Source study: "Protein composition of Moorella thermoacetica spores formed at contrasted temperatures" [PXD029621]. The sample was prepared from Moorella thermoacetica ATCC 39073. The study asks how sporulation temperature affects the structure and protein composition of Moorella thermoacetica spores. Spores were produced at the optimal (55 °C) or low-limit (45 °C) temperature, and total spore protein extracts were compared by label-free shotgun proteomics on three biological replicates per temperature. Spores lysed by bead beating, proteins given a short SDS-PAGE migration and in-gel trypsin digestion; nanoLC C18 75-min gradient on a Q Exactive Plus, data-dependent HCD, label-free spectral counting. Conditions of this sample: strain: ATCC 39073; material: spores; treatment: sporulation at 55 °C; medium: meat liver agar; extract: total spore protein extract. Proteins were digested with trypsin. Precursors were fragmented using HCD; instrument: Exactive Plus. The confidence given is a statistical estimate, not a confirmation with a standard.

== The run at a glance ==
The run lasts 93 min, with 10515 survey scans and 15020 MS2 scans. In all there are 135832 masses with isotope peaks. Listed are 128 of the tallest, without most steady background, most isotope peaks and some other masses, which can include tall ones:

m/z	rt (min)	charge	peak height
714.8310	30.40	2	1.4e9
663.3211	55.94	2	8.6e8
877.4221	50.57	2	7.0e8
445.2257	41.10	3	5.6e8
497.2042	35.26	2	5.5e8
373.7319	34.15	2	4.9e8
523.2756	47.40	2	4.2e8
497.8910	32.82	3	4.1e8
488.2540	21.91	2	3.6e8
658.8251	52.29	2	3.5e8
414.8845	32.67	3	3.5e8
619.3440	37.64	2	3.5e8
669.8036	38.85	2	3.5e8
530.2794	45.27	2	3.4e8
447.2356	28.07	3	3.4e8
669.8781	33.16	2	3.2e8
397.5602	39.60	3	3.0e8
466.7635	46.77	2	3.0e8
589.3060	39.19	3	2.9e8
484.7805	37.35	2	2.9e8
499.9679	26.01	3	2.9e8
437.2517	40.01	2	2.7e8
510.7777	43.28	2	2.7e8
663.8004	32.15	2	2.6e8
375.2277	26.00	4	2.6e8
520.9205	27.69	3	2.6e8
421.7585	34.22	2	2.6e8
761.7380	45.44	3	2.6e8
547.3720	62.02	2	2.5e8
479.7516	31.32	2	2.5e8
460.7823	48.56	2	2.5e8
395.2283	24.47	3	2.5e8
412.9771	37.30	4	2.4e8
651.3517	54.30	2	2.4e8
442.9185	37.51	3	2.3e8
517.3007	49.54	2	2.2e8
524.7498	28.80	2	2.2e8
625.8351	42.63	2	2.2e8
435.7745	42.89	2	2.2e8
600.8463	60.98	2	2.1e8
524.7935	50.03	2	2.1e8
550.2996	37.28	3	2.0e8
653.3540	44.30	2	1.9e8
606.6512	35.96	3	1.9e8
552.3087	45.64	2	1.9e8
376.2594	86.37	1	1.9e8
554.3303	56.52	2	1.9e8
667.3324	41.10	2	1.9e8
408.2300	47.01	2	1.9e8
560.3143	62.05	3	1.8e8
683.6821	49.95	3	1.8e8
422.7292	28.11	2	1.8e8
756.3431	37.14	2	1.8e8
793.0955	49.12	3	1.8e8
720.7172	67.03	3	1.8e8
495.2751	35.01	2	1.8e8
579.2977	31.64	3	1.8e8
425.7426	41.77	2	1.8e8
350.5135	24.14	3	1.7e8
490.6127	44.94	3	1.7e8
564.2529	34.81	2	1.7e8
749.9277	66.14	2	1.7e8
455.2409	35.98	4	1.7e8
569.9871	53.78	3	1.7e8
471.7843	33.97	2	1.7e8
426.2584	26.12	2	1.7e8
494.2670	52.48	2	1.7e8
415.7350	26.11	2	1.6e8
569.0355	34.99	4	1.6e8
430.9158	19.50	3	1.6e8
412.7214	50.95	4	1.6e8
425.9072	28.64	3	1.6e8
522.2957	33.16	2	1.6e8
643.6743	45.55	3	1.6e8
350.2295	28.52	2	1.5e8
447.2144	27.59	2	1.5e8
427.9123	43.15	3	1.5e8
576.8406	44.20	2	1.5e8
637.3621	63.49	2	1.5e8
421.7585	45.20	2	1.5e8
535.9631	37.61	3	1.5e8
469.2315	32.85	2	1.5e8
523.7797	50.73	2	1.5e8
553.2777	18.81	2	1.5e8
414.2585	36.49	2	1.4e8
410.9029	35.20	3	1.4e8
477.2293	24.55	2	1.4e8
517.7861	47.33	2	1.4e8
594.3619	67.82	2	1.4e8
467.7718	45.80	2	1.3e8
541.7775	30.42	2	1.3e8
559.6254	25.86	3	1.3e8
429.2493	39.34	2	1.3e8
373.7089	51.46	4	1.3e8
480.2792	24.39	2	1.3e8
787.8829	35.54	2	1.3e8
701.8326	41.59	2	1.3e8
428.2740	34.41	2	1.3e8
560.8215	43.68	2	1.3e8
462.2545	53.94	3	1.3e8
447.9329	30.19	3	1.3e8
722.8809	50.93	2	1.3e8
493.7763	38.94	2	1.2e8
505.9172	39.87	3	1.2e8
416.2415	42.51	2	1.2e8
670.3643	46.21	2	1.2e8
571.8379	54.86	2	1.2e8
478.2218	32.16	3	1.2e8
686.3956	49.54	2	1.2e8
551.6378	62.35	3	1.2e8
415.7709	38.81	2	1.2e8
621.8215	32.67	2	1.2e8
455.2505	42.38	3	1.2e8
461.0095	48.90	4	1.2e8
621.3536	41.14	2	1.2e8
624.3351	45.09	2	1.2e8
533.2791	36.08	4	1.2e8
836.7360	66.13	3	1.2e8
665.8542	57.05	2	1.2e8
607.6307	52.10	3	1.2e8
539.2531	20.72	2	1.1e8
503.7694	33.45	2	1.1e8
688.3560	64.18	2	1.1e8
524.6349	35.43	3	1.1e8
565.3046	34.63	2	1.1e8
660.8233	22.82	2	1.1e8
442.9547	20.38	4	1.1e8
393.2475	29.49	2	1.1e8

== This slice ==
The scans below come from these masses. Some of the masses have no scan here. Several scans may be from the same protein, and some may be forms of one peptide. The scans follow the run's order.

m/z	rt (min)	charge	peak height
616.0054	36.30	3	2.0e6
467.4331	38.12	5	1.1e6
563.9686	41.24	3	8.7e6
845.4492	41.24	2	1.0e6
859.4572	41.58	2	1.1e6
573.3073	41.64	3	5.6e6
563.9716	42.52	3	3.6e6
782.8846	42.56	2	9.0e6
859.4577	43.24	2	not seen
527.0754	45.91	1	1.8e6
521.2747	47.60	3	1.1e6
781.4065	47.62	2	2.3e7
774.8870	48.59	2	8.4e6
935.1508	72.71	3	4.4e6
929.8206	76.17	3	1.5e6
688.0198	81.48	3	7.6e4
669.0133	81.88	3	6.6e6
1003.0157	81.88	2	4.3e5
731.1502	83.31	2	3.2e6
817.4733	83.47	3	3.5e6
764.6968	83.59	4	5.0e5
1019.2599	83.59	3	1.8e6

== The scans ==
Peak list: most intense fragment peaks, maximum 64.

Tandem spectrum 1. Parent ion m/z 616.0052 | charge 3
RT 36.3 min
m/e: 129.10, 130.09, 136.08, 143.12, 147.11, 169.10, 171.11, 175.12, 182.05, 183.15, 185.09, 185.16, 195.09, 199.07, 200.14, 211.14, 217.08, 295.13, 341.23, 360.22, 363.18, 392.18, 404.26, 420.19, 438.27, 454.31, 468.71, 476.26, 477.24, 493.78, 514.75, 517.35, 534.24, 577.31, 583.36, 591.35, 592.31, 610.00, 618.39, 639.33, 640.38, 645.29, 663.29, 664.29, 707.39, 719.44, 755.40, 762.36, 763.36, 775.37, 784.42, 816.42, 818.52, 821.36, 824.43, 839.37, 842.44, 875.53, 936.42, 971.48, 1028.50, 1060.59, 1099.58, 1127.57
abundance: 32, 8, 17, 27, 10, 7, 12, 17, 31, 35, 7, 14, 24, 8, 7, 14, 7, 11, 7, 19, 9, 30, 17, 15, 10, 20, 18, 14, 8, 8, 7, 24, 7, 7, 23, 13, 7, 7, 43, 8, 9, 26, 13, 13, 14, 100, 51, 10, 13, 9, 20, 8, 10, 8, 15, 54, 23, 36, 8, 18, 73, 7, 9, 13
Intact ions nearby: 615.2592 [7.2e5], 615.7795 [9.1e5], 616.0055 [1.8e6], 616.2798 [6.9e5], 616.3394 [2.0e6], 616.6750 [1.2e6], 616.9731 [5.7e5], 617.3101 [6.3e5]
Leading candidate: RALLEGDSEGVTTLTRK (99%)
Protein: Cobalamin B12-binding protein (Moth_1447, Q2RII2)
Labelled peaks: 719.44 = y6; 1028.50 = b10; 755.40 = b7; 618.39 = y5; 875.53 = y8; 129.10 = y1-H2O; 517.35 = y4; 842.44 = b8; 583.36 = b5; 454.31 = b4; 360.22 = y6++; 971.48 = b9; 404.26 = y3; 824.43 = b8-H2O; 1127.57 = b11; 818.52 = y7; 438.27 = y8++; 147.11 = y1; 640.38 = b6; 1099.58 = a11; 477.24 = b9-H2O++; 130.09 = y1-NH3; 199.07 = int(SE-H2O); 217.08 = int(SE); 341.23 = b3; 514.75 = b10++; 610.00 = precursor-H2O+++

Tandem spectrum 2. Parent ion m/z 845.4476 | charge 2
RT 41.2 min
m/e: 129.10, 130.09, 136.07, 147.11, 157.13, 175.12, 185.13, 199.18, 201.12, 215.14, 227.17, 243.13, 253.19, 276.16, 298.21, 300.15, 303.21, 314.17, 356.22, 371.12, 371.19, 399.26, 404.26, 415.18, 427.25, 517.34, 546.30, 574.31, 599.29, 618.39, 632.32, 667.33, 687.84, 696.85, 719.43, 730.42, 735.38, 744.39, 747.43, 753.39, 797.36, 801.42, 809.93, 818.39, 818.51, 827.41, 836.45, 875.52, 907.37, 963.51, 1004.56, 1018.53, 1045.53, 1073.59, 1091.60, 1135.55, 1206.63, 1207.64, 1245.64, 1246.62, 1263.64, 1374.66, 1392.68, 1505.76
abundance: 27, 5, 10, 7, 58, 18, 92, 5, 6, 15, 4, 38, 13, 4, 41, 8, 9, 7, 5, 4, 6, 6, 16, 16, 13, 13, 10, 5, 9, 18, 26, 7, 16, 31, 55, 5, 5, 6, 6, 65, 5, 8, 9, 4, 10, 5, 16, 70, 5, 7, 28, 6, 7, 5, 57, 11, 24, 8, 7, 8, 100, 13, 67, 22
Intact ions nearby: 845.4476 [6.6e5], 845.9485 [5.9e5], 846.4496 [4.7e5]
Relative to scan 1, the neutral mass is about 156.11 Da lighter. Shared peaks include that scan's y1, y3, y4, y5, y6, y7 and y8. Shifted by that mass: that scan's b5 to 427.25 (b4 here), b7 to 599.29 (b6 here).
Leading candidate: ALLEGDSEGVTTLTRK (90%)
Protein: Cobalamin B12-binding protein (Moth_1447, Q2RII2)
Labelled peaks: 1263.64 = y12; 185.13 = b2; 875.52 = y8; 1392.68 = y13; 753.39 = y14++; 157.13 = a2; 1091.60 = y10; 719.43 = y6; 298.21 = b3; 243.13 = int(LE); 696.85 = y13++; 1004.56 = y9; 129.10 = y1-H2O; 632.32 = y12++; 1206.63 = y11; 1505.76 = y14; 618.39 = y5; 415.18 = int(LEGD); 687.84 = y13-H2O++; 836.45 = precursor-H2O++; 404.26 = y3; 215.14 = int(TL); 517.34 = y4; 1374.66 = y13-H2O; 427.25 = b4; 546.30 = y10++; 818.51 = y7; 809.93 = y15++; 599.29 = b6; 303.21 = y2; 300.15 = int(LEG); 1246.62 = y12-NH3; 801.42 = y15-NH3++; 147.11 = y1; 1245.64 = y12-H2O; 399.26 = a4; 201.12 = int(VT); 130.09 = y1-NH3; 356.22 = int(LLE); 797.36 = b8-H2O; 1073.59 = y10-H2O; 199.18 = int(LL-CO); 227.17 = int(LL)

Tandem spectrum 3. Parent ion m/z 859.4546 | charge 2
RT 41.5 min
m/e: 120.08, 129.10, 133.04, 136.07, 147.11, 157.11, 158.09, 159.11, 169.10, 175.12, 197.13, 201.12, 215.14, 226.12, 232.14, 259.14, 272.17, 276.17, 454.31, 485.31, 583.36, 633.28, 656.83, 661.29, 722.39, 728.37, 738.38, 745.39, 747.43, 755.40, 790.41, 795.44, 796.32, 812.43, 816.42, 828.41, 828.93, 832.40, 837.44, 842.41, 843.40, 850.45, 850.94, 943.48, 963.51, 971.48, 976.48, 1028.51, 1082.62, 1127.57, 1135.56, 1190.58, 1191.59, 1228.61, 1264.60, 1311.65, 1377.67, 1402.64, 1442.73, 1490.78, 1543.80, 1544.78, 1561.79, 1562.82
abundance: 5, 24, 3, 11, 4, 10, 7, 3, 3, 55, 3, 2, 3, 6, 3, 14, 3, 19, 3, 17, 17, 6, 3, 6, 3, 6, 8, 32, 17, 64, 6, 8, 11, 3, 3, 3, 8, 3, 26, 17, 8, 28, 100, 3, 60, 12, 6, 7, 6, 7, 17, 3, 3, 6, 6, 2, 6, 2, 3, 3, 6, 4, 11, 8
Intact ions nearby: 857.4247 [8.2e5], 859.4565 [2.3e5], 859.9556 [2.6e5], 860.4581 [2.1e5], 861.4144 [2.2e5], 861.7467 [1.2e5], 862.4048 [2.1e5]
Compared with scan 1, the neutral mass is about 128.10 Da lighter. Recurring here: scan 1's b4, b5, b7, b9, b10 and b11. Moved by the same mass: that scan's y3 to 276.17 (y2 here), y8 to 747.43 (y7 here).
Leading candidate: RALLEGDSEGVTTLTR (99%)
Protein: Cobalamin B12-binding protein (Moth_1447, Q2RII2)
Labelled peaks: 850.94 = precursor-NH3++; 755.40 = b7; 963.51 = y9; 175.12 = y1; 850.45 = precursor-H2O++; 276.17 = y2; 747.43 = y7; 1135.56 = y11; 583.36 = b5; 259.14 = y2-NH3; 971.48 = b9; 1561.79 = y15; 157.11 = y1-H2O; 738.38 = b7-NH3; 1127.57 = b11; 158.09 = y1-NH3; 1028.51 = b10; 1264.60 = y12; 1228.61 = b12; 1377.67 = y13; 1543.80 = b15; 1544.78 = y15-NH3; 1442.73 = b14; 656.83 = b13-NH3++; 197.13 = int(TL-H2O); 215.14 = int(TL); 1490.78 = y14; 943.48 = a9; 454.31 = b4; 1311.65 = b13-H2O; 201.12 = int(VT)

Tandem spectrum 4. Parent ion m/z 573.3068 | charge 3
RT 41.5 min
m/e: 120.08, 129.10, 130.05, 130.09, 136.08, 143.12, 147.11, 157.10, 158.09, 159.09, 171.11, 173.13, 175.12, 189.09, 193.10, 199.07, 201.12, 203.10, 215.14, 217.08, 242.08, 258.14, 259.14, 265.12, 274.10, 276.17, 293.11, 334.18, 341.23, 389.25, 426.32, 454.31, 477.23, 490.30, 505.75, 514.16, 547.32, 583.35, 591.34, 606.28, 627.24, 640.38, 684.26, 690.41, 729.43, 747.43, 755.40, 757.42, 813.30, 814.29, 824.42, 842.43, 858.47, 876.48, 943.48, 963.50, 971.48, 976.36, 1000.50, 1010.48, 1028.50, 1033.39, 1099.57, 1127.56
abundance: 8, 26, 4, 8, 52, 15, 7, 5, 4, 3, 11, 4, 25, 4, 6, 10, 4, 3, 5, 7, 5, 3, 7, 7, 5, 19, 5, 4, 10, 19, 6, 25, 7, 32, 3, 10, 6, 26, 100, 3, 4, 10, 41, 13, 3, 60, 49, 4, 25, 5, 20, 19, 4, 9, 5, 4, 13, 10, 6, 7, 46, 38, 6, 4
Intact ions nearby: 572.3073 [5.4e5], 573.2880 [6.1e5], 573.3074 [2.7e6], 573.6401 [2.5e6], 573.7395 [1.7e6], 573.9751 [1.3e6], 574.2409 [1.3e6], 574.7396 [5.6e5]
Same neutral mass as scan 3, at another charge and at about the same time. The peaks in common include scan 3's b7, b9, b10, b11, y1, y2, y7 and y9.
Leading candidate: RALLEGDSEGVTTLTR (99%)
Protein: Cobalamin B12-binding protein (Moth_1447, Q2RII2)
Labelled peaks: 591.34 = y5; 747.43 = y7; 755.40 = b7; 1028.50 = b10; 490.30 = y4; 129.10 = int(GV-CO); 583.35 = b5; 175.12 = y1; 454.31 = b4; 824.42 = b8-H2O; 842.43 = b8; 276.17 = y2; 389.25 = y3; 690.41 = y6; 971.48 = b9; 341.23 = b3; 199.07 = int(SE-H2O); 640.38 = b6; 876.48 = y8; 217.08 = int(SE); 259.14 = y2-NH3; 477.23 = b9-H2O++; 1010.48 = b10-H2O; 426.32 = a4; 1099.57 = a11; 1000.50 = a10; 943.48 = a9; 274.10 = int(SEG); 215.14 = int(TL); 157.10 = int(GV); 201.12 = int(VT); 963.50 = y9; 173.13 = int(VT-CO); 1127.56 = b11; 189.09 = int(SE-CO); 158.09 = y1-NH3; 858.47 = y8-H2O; 505.75 = b10-H2O++; 258.14 = int(GVT); 203.10 = int(TT)

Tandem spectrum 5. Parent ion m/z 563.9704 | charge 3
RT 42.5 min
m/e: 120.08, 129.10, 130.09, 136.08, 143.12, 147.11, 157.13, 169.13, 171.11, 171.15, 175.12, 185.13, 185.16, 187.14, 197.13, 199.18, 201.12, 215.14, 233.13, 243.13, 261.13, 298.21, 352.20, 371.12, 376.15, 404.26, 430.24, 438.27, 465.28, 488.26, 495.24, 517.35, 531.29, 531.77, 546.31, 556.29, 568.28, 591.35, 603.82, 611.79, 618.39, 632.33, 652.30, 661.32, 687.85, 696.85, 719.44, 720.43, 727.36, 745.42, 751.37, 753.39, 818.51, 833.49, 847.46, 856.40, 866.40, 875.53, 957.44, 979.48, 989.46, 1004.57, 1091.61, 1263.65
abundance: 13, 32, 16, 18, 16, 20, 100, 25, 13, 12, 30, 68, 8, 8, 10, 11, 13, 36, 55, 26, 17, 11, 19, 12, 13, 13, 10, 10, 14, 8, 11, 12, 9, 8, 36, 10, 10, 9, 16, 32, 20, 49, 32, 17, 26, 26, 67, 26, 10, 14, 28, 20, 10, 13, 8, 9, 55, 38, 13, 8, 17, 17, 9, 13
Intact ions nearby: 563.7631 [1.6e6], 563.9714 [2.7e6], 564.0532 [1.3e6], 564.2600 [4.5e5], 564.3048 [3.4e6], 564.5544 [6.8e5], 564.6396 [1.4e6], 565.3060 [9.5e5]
The same neutral mass as scan 2, in a different charge state. The peaks in common include that scan's y8, y9, y10, y10++, y12, y12++, y13++ and y14++.
Leading candidate: ALLEGDSEGVTTLTRK (99%)
Protein: Cobalamin B12-binding protein (Moth_1447, Q2RII2)
Labelled peaks: 157.13 = a2; 185.13 = b2; 719.44 = y6; 632.33 = y12++; 875.53 = y8; 546.31 = y10++; 215.14 = int(TL); 129.10 = y1-H2O; 696.85 = y13++; 243.13 = int(LE); 687.85 = y13-H2O++; 147.11 = y1; 618.39 = y5; 753.39 = y14++; 1004.57 = y9; 603.82 = y11++; 130.09 = y1-NH3; 404.26 = y3; 1263.65 = y12; 201.12 = int(VT); 517.35 = y4; 298.21 = b3; 197.13 = int(TL-H2O); 818.51 = y7; 438.27 = y8++; 1091.61 = y10; 187.14 = int(TL-CO)

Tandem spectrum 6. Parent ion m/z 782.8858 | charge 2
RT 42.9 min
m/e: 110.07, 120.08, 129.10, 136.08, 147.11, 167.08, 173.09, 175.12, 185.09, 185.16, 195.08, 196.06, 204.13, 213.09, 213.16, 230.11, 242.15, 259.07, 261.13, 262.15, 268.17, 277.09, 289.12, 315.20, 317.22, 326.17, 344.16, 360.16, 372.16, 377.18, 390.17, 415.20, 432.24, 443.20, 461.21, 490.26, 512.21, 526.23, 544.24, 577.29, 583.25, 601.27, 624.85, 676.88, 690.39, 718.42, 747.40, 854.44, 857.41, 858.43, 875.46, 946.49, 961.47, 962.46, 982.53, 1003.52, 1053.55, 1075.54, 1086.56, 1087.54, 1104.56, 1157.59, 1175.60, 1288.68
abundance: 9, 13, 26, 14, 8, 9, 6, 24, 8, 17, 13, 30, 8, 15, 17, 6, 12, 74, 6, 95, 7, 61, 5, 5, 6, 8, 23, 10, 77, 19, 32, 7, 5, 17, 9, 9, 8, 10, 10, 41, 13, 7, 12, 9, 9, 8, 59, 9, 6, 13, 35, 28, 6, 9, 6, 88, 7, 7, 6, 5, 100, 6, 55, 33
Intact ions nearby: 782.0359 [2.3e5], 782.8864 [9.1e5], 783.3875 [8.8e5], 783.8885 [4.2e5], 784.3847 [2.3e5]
Leading candidate: EM[+15.9949]LATGAQGLSLDSR (99%)
Protein: Cobalamin B12-binding protein (Moth_1447, Q2RII2)
Labelled peaks: 1104.56 = y11; 262.15 = y2; 1003.52 = y10; 372.16 = b3-H2O; 259.07 = b2-H2O; 277.09 = b2; 747.40 = y7; 1175.60 = y12; 577.29 = y5; 875.46 = y8; 1288.68 = y13; 390.17 = b3; 946.49 = y9; 175.12 = y1; 377.18 = y3; 443.20 = b4-H2O; 213.09 = b2-CH4SO; 858.43 = y8-NH3; 544.24 = b5-H2O; 490.26 = y4; 461.21 = b4; 326.17 = b3-CH4SO; 601.27 = b6-H2O; 1157.59 = y12-H2O; 261.13 = int(M[+15.9949]L); 230.11 = int(ATG); 1086.56 = y11-H2O; 173.09 = int(AT); 1087.54 = y11-NH3

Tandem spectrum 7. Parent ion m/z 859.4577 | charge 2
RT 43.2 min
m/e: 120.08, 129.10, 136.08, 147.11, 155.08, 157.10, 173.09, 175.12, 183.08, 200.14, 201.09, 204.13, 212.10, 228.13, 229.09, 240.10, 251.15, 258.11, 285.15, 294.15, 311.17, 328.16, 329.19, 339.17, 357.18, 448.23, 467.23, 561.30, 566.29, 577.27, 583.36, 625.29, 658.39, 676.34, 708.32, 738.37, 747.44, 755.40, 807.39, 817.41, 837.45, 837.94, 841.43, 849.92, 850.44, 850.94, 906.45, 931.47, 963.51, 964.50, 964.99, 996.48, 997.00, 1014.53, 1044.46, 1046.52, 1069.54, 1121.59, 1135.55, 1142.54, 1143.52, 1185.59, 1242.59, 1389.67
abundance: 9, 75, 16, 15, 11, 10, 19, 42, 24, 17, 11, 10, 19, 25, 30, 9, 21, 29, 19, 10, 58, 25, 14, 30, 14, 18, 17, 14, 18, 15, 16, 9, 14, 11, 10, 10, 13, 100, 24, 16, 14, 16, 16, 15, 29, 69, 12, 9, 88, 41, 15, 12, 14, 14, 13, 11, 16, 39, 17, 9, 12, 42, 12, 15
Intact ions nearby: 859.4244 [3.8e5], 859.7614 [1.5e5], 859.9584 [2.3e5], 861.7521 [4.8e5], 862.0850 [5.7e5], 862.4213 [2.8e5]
Same neutral mass as scan 4, in a different charge state, but 2 min later. The peaks in common include that scan's b5, b7, y1 and y9.
Leading candidate: RALLEGDSEGVTTLTR (90%)
Protein: Cobalamin B12-binding protein (Moth_1447, Q2RII2)
Labelled peaks: 755.40 = b7; 963.51 = y9; 850.94 = precursor-NH3++; 175.12 = y1; 1135.55 = y11; 583.36 = b5

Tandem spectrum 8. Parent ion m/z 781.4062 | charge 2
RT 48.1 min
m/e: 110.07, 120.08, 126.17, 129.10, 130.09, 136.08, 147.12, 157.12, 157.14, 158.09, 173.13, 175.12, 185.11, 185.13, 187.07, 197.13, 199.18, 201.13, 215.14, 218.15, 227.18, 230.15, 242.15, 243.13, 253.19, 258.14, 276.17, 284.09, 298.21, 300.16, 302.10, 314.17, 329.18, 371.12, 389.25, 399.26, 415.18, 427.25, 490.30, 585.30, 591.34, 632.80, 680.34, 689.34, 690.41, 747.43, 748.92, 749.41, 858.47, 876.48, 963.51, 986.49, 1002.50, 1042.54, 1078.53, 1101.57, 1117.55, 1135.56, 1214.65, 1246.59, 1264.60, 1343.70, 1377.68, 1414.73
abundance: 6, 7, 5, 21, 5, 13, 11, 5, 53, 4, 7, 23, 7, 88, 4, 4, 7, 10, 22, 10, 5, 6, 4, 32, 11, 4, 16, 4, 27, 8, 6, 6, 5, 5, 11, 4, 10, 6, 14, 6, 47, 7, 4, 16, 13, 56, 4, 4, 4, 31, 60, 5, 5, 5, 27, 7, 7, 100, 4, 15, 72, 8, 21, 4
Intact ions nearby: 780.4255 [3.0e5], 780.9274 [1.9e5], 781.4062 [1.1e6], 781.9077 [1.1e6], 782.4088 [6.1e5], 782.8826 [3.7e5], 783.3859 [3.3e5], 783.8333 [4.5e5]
Relative to scan 2, this peptide measures about 128.08 Da lighter. The peaks in common include scan 2's b3 and b4. Shifted by that mass: scan 2's y3 to 276.17 (y2 here), y4 to 389.25 (y3 here), y5 to 490.30 (y4 here), y6 to 591.34 (y5 here), y7 to 690.41 (y6 here).
Leading candidate: ALLEGDSEGVTTLTR (99%)
Protein: Cobalamin B12-binding protein (Moth_1447, Q2RII2)
Labelled peaks: 1135.56 = y11; 1264.60 = y12; 963.51 = y9; 747.43 = y7; 591.34 = y5; 243.13 = int(LE); 876.48 = y8; 1078.53 = y10; 298.21 = b3; 215.14 = int(TL); 1377.68 = y13; 276.17 = y2; 689.34 = y13++; 1246.59 = y12-H2O; 490.30 = y4; 690.41 = y6; 389.25 = y3; 415.18 = int(LEGD); 300.16 = int(LEG); 632.80 = y12++; 1117.55 = y11-H2O; 302.10 = int(EGD); 427.25 = b4; 227.18 = int(LL); 858.47 = y8-H2O; 680.34 = y13-H2O++; 399.26 = a4; 258.14 = int(GVT)

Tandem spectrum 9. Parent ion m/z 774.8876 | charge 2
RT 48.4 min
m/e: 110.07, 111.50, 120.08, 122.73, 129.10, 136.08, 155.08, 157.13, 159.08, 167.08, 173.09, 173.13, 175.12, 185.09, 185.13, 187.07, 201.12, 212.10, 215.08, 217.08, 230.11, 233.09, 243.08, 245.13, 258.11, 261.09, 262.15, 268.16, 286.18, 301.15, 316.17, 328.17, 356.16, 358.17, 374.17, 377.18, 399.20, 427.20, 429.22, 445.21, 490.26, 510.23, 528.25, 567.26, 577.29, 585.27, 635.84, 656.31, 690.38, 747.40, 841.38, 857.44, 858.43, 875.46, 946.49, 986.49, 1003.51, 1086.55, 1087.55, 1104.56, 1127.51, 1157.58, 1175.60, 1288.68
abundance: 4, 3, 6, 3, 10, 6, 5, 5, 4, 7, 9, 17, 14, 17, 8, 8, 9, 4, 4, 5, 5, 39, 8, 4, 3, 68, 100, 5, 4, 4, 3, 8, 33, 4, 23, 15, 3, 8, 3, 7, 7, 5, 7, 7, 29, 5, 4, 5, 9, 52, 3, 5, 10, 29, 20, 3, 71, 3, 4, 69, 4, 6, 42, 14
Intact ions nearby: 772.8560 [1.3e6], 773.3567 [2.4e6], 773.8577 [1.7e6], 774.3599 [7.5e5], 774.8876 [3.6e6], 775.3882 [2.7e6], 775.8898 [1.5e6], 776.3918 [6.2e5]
Compared with scan 6, the neutral mass is about 16.00 Da lighter. Shared peaks include scan 6's y5, y7, y8, y9, y10, y11, y12 and y13. Shifted by that mass: scan 6's b2 to 261.09, b3 to 374.17, b4 to 445.21.
Leading candidate: EMLATGAQGLSLDSR (99%)
Protein: Cobalamin B12-binding protein (Moth_1447, Q2RII2)
Labelled peaks: 262.15 = y2; 1003.51 = y10; 1104.56 = y11; 261.09 = b2; 747.40 = y7; 1175.60 = y12; 233.09 = a2; 356.16 = b3-H2O; 875.46 = y8; 577.29 = y5; 374.17 = b3; 946.49 = y9; 173.13 = int(LS-CO); 377.18 = y3; 175.12 = y1; 1288.68 = y13; 858.43 = y8-NH3; 201.12 = int(LS); 690.38 = y6; 173.09 = int(AT); 243.08 = b2-H2O; 185.13 = int(LA); 427.20 = b4-H2O; 528.25 = b5-H2O; 490.26 = y4; 445.21 = b4; 1157.58 = y12-H2O; 268.16 = int(LAT-H2O); 155.08 = int(AT-H2O); 230.11 = int(ATG); 656.31 = b7-H2O; 157.13 = int(LA-CO); 857.44 = y8-H2O; 585.27 = b6-H2O; 159.08 = int(TG); 286.18 = int(LAT); 212.10 = int(ATG-H2O); 301.15 = int(ATGA); 245.13 = int(ML); 358.17 = int(TGAQ); 635.84 = y13-H2O++; 1087.55 = y11-H2O M+1; 1086.55 = y11-H2O; 841.38 = b9-H2O; 429.22 = y8-H2O++; 316.17 = int(MLA); 986.49 = y10-NH3

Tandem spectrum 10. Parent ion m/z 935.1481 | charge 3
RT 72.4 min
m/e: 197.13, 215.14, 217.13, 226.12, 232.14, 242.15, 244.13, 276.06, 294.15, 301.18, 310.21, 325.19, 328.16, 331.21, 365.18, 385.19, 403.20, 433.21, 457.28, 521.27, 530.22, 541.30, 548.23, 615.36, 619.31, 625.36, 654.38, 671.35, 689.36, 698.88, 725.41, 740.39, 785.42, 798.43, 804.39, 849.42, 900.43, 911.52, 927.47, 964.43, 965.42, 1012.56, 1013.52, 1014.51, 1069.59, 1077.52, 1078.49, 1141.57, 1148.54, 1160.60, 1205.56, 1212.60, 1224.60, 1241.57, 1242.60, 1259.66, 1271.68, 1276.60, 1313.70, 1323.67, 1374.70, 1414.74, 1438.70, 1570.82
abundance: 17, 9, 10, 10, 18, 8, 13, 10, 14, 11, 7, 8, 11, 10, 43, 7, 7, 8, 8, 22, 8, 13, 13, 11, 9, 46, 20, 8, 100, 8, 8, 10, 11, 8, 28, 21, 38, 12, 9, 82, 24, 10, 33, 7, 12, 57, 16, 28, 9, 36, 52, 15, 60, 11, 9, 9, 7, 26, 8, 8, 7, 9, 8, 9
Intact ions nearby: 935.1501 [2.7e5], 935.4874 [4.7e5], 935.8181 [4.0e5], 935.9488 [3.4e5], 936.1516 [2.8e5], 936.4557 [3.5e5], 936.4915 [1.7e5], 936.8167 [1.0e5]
Leading candidate: TDKPVIGSLTGPFTLAGALC[+57.0215]DPAGVAM[+15.9949]K (99%)
Protein: Cobalamin B12-binding protein (Moth_1447, Q2RII2)
Labelled peaks: 689.36 = y7; 964.43 = y9; 1077.52 = y10; 1205.56 = y12; 625.36 = y7-CH4SO; 365.18 = y3; 804.39 = y8; 1141.57 = y12-CH4SO; 1276.60 = y13; 521.27 = y5; 654.38 = b6; 197.13 = int(PV); 1212.60 = y13-CH4SO; 294.15 = y2; 541.30 = b5; 244.13 = int(DK); 911.52 = b9; 1069.59 = b11; 301.18 = y3-CH4SO; 226.12 = int(PAG); 1012.56 = b10; 740.39 = y8-CH4SO; 276.06 = int(C[+57.0215]D); 215.14 = int(LT); 1148.54 = y11; 1414.74 = b14; 698.88 = b14-H2O++; 325.19 = int(PAGV); 242.15 = int(LAG); 798.43 = b8; 457.28 = y5-CH4SO; 1313.70 = b13; 310.21 = int(PVI); 403.20 = int(TGPF)

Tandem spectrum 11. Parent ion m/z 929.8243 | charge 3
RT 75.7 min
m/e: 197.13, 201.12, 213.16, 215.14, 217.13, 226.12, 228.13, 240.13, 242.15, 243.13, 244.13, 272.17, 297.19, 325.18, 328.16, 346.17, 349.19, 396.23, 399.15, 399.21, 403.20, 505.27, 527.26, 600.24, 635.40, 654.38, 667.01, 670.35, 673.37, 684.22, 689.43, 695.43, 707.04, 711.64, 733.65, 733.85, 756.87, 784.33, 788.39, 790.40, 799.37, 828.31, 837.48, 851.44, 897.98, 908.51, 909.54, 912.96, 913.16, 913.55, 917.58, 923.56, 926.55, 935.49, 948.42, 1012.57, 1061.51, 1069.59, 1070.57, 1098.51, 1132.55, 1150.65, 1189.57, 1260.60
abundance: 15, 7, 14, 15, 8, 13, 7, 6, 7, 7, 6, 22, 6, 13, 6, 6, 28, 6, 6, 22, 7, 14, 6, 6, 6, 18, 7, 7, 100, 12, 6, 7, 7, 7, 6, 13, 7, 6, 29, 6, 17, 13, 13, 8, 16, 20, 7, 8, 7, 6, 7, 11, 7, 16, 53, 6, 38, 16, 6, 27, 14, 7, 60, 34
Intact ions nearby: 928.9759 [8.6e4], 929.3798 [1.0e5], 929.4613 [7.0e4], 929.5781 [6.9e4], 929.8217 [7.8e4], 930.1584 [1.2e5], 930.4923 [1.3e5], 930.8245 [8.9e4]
Relative to scan 10, this peptide measures about 15.97 Da lighter. The peaks in common include that scan's b6, b10 and b11. Shifted by that mass: that scan's y11 to 1132.55, y12 to 1189.57, y13 to 1260.60.
Leading candidate: TDKPVIGSLTGPFTLAGALC[+57.0215]DPAGVAMK (90%)
Protein: Cobalamin B12-binding protein (Moth_1447, Q2RII2)
Labelled peaks: 673.37 = y7; 1189.57 = y12; 948.42 = y9; 1061.51 = y10; 1260.60 = y13; 788.39 = y8; 349.19 = y3; 654.38 = b6; 1069.59 = b11; 197.13 = int(PV); 215.14 = int(LT); 505.27 = y5; 1132.55 = y11; 213.16 = int(VI); 226.12 = int(PAG); 325.18 = int(PAGV); 201.12 = int(SL); 228.13 = int(AGV); 242.15 = int(LAG); 403.20 = int(TGPF); 1012.57 = b10; 328.16 = int(PFT-H2O); 396.23 = int(PAGVA); 244.13 = int(DK); 527.26 = int(PAGVAM); 346.17 = int(PFT)

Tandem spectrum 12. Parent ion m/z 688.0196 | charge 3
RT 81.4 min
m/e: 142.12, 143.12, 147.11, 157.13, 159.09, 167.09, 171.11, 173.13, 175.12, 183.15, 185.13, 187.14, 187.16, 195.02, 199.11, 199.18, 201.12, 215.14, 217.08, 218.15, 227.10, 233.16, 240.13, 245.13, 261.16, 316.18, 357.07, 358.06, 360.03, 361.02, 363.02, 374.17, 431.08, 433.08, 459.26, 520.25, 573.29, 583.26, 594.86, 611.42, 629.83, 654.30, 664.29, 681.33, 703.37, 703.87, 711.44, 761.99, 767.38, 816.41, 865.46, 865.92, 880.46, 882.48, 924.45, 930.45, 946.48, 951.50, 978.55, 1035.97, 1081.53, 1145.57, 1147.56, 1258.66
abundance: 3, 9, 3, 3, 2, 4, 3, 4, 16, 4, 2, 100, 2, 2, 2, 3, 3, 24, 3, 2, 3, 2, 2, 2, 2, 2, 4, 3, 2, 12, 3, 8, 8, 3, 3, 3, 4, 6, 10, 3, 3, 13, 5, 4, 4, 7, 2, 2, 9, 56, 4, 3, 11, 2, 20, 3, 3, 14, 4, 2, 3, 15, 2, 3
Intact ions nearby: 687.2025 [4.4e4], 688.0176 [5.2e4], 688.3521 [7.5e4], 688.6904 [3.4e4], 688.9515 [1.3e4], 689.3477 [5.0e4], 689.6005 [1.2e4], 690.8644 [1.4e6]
Leading candidate: TITDPEFLH[+57.0215]ALLAFC[+57.0215]TR (90%)
Protein: Cobalamin B12-binding protein (Moth_1447, Q2RII2)
Labelled peaks: 187.14 = a2; 816.41 = y13++; 215.14 = b2; 924.45 = y15++; 175.12 = y1; 1145.57 = y9; 951.50 = y8; 654.30 = y5; 880.46 = y7; 767.38 = y6; 374.17 = int(PEF); 583.26 = y4; 681.33 = int(PEFLH[+57.0215]); 573.29 = y9++; 703.37 = y11++; 157.13 = int(AL-CO); 1258.66 = y10; 629.83 = y10++; 227.10 = int(PE); 217.08 = int(TD); 199.11 = int(PE-CO); 185.13 = int(AL); 316.18 = b3; 233.16 = int(FL-CO); 261.16 = int(FL)

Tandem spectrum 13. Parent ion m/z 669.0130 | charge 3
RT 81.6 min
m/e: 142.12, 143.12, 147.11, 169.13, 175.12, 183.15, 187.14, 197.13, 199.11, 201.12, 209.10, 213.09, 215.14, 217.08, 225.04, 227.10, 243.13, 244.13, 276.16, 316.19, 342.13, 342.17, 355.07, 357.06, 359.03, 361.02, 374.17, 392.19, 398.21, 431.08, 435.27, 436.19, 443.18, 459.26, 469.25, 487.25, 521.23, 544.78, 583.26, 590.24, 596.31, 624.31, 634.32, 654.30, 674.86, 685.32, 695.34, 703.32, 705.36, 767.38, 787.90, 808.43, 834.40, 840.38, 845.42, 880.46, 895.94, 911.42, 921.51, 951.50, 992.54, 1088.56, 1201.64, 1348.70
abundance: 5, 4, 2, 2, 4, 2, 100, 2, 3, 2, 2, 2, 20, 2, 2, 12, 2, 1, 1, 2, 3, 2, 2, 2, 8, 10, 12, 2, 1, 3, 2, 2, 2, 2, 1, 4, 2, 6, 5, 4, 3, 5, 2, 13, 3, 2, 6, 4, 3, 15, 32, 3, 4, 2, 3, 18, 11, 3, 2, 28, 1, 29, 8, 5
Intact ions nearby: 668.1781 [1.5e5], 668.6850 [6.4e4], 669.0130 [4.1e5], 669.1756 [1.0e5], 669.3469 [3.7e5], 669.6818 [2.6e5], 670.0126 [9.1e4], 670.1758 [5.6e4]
Against scan 12, the neutral mass is about 57.02 Da lighter. Shared peaks include that scan's b2, b3, y1, y4, y5, y6, y7 and y8. Shifted by that mass, divided by the ion's charge: that scan's y9 to 1088.56, y9++ to 544.78, y10 to 1201.64, y11++ to 674.86, y13++ to 787.90.
Leading candidate: TITDPEFLHALLAFC[+57.0215]TR (99%)
Protein: Cobalamin B12-binding protein (Moth_1447, Q2RII2)
Labelled peaks: 187.14 = a2; 787.90 = y13++; 1088.56 = y9; 951.50 = y8; 215.14 = b2; 880.46 = y7; 767.38 = y6; 654.30 = y5; 227.10 = int(PE); 374.17 = int(PEF); 895.94 = y15++; 1201.64 = y10; 695.34 = int(PEFLHA); 544.78 = y9++; 624.31 = int(PEFLH); 583.26 = y4; 1348.70 = y11; 487.25 = int(PEFL); 175.12 = y1; 845.42 = y14++; 674.86 = y11++; 199.11 = int(PE-CO); 342.13 = int(DPE); 436.19 = y3; 209.10 = int(HA); 443.18 = int(TDPE); 217.08 = int(TD); 213.09 = int(DP); 316.19 = b3; 435.27 = int(LHAL); 197.13 = b2-H2O; 276.16 = y2; 469.25 = int(FLHA)

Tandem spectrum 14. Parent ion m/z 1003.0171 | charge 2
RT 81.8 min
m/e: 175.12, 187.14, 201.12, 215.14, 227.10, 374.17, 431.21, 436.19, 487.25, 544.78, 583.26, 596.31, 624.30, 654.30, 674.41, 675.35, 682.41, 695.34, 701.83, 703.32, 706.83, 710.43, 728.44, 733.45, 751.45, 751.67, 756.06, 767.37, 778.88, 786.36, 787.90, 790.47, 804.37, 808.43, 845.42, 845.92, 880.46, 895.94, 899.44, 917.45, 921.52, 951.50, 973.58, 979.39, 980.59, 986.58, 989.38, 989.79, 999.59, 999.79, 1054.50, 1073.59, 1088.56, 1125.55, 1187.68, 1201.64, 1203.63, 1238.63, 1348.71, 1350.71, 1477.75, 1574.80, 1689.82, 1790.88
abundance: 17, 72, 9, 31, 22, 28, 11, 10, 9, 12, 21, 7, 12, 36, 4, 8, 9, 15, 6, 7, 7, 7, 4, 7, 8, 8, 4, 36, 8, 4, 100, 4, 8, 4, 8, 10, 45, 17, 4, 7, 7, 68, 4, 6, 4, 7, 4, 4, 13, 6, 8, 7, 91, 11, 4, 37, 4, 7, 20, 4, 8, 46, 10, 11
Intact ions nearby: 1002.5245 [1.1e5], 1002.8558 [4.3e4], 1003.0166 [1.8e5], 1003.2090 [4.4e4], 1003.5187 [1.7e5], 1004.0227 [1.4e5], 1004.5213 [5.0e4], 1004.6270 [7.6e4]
Same neutral mass as scan 13, at another charge and at about the same time. Shared peaks include that scan's y8, y9, y9++, y10, y11, y13++, y14++ and y15++.
Leading candidate: TITDPEFLHALLAFC[+57.0215]TR (99%)
Protein: Cobalamin B12-binding protein (Moth_1447, Q2RII2)
Labelled peaks: 787.90 = y13++; 1088.56 = y9; 187.14 = a2; 951.50 = y8; 1574.80 = y13; 880.46 = y7; 1201.64 = y10; 654.30 = y5; 767.37 = y6; 215.14 = b2; 374.17 = int(PEF); 227.10 = int(PE); 583.26 = y4; 1348.71 = y11; 175.12 = y1; 895.94 = y15++; 544.78 = y9++; 1125.55 = b10; 1790.88 = y15; 431.21 = b4; 845.92 = y14++ M+1; 436.19 = y3; 1689.82 = y14; 487.25 = int(PEFL); 1477.75 = y12; 804.37 = b7; 845.42 = y14++; 1238.63 = b11; 917.45 = b8; 786.36 = b7-H2O; 899.44 = b8-H2O

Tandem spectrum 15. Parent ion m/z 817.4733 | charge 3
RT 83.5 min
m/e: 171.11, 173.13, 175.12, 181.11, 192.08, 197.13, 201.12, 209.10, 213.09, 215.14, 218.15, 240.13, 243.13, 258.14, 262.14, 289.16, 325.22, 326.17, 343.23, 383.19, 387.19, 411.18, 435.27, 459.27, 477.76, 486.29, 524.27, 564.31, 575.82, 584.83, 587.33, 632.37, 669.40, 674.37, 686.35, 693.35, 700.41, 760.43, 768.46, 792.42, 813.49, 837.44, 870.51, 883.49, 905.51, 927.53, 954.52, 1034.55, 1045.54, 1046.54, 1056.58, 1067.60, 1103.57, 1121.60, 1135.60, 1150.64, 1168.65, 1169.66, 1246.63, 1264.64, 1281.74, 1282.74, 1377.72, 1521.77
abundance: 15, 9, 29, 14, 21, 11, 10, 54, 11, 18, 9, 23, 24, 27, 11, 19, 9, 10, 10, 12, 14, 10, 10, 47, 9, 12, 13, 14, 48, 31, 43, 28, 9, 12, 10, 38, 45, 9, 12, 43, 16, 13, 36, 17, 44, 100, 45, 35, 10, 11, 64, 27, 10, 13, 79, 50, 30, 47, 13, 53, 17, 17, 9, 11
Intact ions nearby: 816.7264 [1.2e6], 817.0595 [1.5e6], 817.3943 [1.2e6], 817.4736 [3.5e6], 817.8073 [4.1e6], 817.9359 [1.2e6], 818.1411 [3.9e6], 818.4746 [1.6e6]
Leading candidate: KGLQLEVDAITILEGGLIQGINR (99%)
Protein: Cobalamin B12-binding protein (Moth_1447, Q2RII2)
Labelled peaks: 927.53 = y9; 1056.58 = y10; 1150.64 = b11-H2O; 575.82 = b11-H2O++; 459.27 = y4; 1169.66 = y11; 700.41 = y6; 954.52 = b9; 587.33 = y5; 870.51 = y8; 584.83 = b11++; 1168.65 = b11; 175.12 = y1; 632.37 = b12-H2O++; 1067.60 = b10; 243.13 = int(LE); 289.16 = y2; 215.14 = int(IT); 883.49 = b8; 1282.74 = y12; 1281.74 = b12; 813.49 = y7; 171.11 = int(GL); 768.46 = b7; 197.13 = int(IT-H2O); 477.76 = b9++

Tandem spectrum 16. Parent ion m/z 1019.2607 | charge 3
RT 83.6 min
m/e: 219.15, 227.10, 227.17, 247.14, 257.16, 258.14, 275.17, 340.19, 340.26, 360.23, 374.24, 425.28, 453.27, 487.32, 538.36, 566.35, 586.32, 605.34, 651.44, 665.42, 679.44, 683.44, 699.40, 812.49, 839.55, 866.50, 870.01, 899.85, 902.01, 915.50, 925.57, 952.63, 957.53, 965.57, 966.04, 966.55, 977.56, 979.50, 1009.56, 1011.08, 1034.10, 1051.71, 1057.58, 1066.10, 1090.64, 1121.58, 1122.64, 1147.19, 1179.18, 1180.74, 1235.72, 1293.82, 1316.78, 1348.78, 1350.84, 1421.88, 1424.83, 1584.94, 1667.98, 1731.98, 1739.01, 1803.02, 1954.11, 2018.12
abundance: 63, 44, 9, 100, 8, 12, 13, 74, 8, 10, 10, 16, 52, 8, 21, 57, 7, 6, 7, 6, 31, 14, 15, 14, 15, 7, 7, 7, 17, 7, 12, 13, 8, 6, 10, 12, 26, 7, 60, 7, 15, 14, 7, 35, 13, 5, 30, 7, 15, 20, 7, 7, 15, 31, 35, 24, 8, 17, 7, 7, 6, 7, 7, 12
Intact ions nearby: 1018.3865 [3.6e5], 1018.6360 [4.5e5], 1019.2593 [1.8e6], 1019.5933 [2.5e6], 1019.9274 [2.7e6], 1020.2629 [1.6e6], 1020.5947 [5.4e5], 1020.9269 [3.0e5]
Leading candidate: VFIPELLLISQAM[+15.9949]YAGLEVIRPVLVQK (99%)
Protein: Cobalamin B12-binding protein (Moth_1447, Q2RII2)
Labelled peaks: 247.14 = b2; 340.19 = int(IPE); 219.15 = a2; 1009.56 = y18++; 566.35 = int(PELLL); 453.27 = int(IPEL); 227.10 = int(PE); 1066.10 = y19++; 1350.84 = y12; 679.44 = int(PELLLI); 1348.78 = y24++; 1122.64 = y20++; 977.56 = y18-CH4SO++; 1421.88 = y13; 1180.74 = y10; 1584.94 = y14; 902.01 = y16++; 839.55 = y7; 1316.78 = y24-CH4SO++; 1034.10 = y19-CH4SO++; 1179.18 = y21++; 699.40 = b6; 683.44 = y6; 812.49 = b7; 1090.64 = y20-CH4SO++; 952.63 = y8; 275.17 = y2; 2018.12 = y18; 258.14 = y2-NH3; 966.55 = y17++ M+1; 925.57 = b8; 374.24 = y3; 360.23 = b3; 966.04 = y17++; 227.17 = int(LL); 257.16 = y2-H2O; 487.32 = y4; 957.53 = y17-NH3++; 340.26 = int(LLL); 866.50 = y15++; 1731.98 = y15; 1293.82 = y11; 1954.11 = y18-CH4SO; 1803.02 = y16; 1235.72 = y22++; 586.32 = b5; 1057.58 = y19-NH3++; 870.01 = y16-CH4SO++; 1667.98 = y15-CH4SO; 1147.19 = y21-CH4SO++; 1739.01 = y16-CH4SO

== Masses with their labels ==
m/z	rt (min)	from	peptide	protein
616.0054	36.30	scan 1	RALLEGDSEGVTTLTRK	Cobalamin B12-binding protein (Q2RII2)
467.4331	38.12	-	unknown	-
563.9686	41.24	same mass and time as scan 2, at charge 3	ALLEGDSEGVTTLTRK	Cobalamin B12-binding protein (Q2RII2)
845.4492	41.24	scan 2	ALLEGDSEGVTTLTRK	Cobalamin B12-binding protein (Q2RII2)
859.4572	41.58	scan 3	RALLEGDSEGVTTLTR	Cobalamin B12-binding protein (Q2RII2)
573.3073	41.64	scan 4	RALLEGDSEGVTTLTR	Cobalamin B12-binding protein (Q2RII2)
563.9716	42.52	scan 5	ALLEGDSEGVTTLTRK	Cobalamin B12-binding protein (Q2RII2)
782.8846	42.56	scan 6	EM[+15.9949]LATGAQGLSLDSR	Cobalamin B12-binding protein (Q2RII2)
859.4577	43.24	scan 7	RALLEGDSEGVTTLTR	Cobalamin B12-binding protein (Q2RII2)
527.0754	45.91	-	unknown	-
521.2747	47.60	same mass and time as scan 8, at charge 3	ALLEGDSEGVTTLTR	Cobalamin B12-binding protein (Q2RII2)
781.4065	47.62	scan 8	ALLEGDSEGVTTLTR	Cobalamin B12-binding protein (Q2RII2)
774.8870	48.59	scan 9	EMLATGAQGLSLDSR	Cobalamin B12-binding protein (Q2RII2)
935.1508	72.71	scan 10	TDKPVIGSLTGPFTLAGALC[+57.0215]DPAGVAM[+15.9949]K	Cobalamin B12-binding protein (Q2RII2)
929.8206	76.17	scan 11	TDKPVIGSLTGPFTLAGALC[+57.0215]DPAGVAMK	Cobalamin B12-binding protein (Q2RII2)
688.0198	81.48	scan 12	TITDPEFLH[+57.0215]ALLAFC[+57.0215]TR	Cobalamin B12-binding protein (Q2RII2)
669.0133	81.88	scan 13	TITDPEFLHALLAFC[+57.0215]TR	Cobalamin B12-binding protein (Q2RII2)
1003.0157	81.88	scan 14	TITDPEFLHALLAFC[+57.0215]TR	Cobalamin B12-binding protein (Q2RII2)
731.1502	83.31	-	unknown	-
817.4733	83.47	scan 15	KGLQLEVDAITILEGGLIQGINR	Cobalamin B12-binding protein (Q2RII2)
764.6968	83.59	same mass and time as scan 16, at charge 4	VFIPELLLISQAM[+15.9949]YAGLEVIRPVLVQK	Cobalamin B12-binding protein (Q2RII2)
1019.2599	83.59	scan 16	VFIPELLLISQAM[+15.9949]YAGLEVIRPVLVQK	Cobalamin B12-binding protein (Q2RII2)

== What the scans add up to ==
- Scans 1, 2, 3, 4, 5, 6, 7, 8, 9, 10, 11, 12, 13, 14, 15 and 16: 9 peptides of Cobalamin B12-binding protein (Moth_1447, Q2RII2). These scans cover residues 123-167, 232-246, 340-378 and 388-414 of its 556 residues.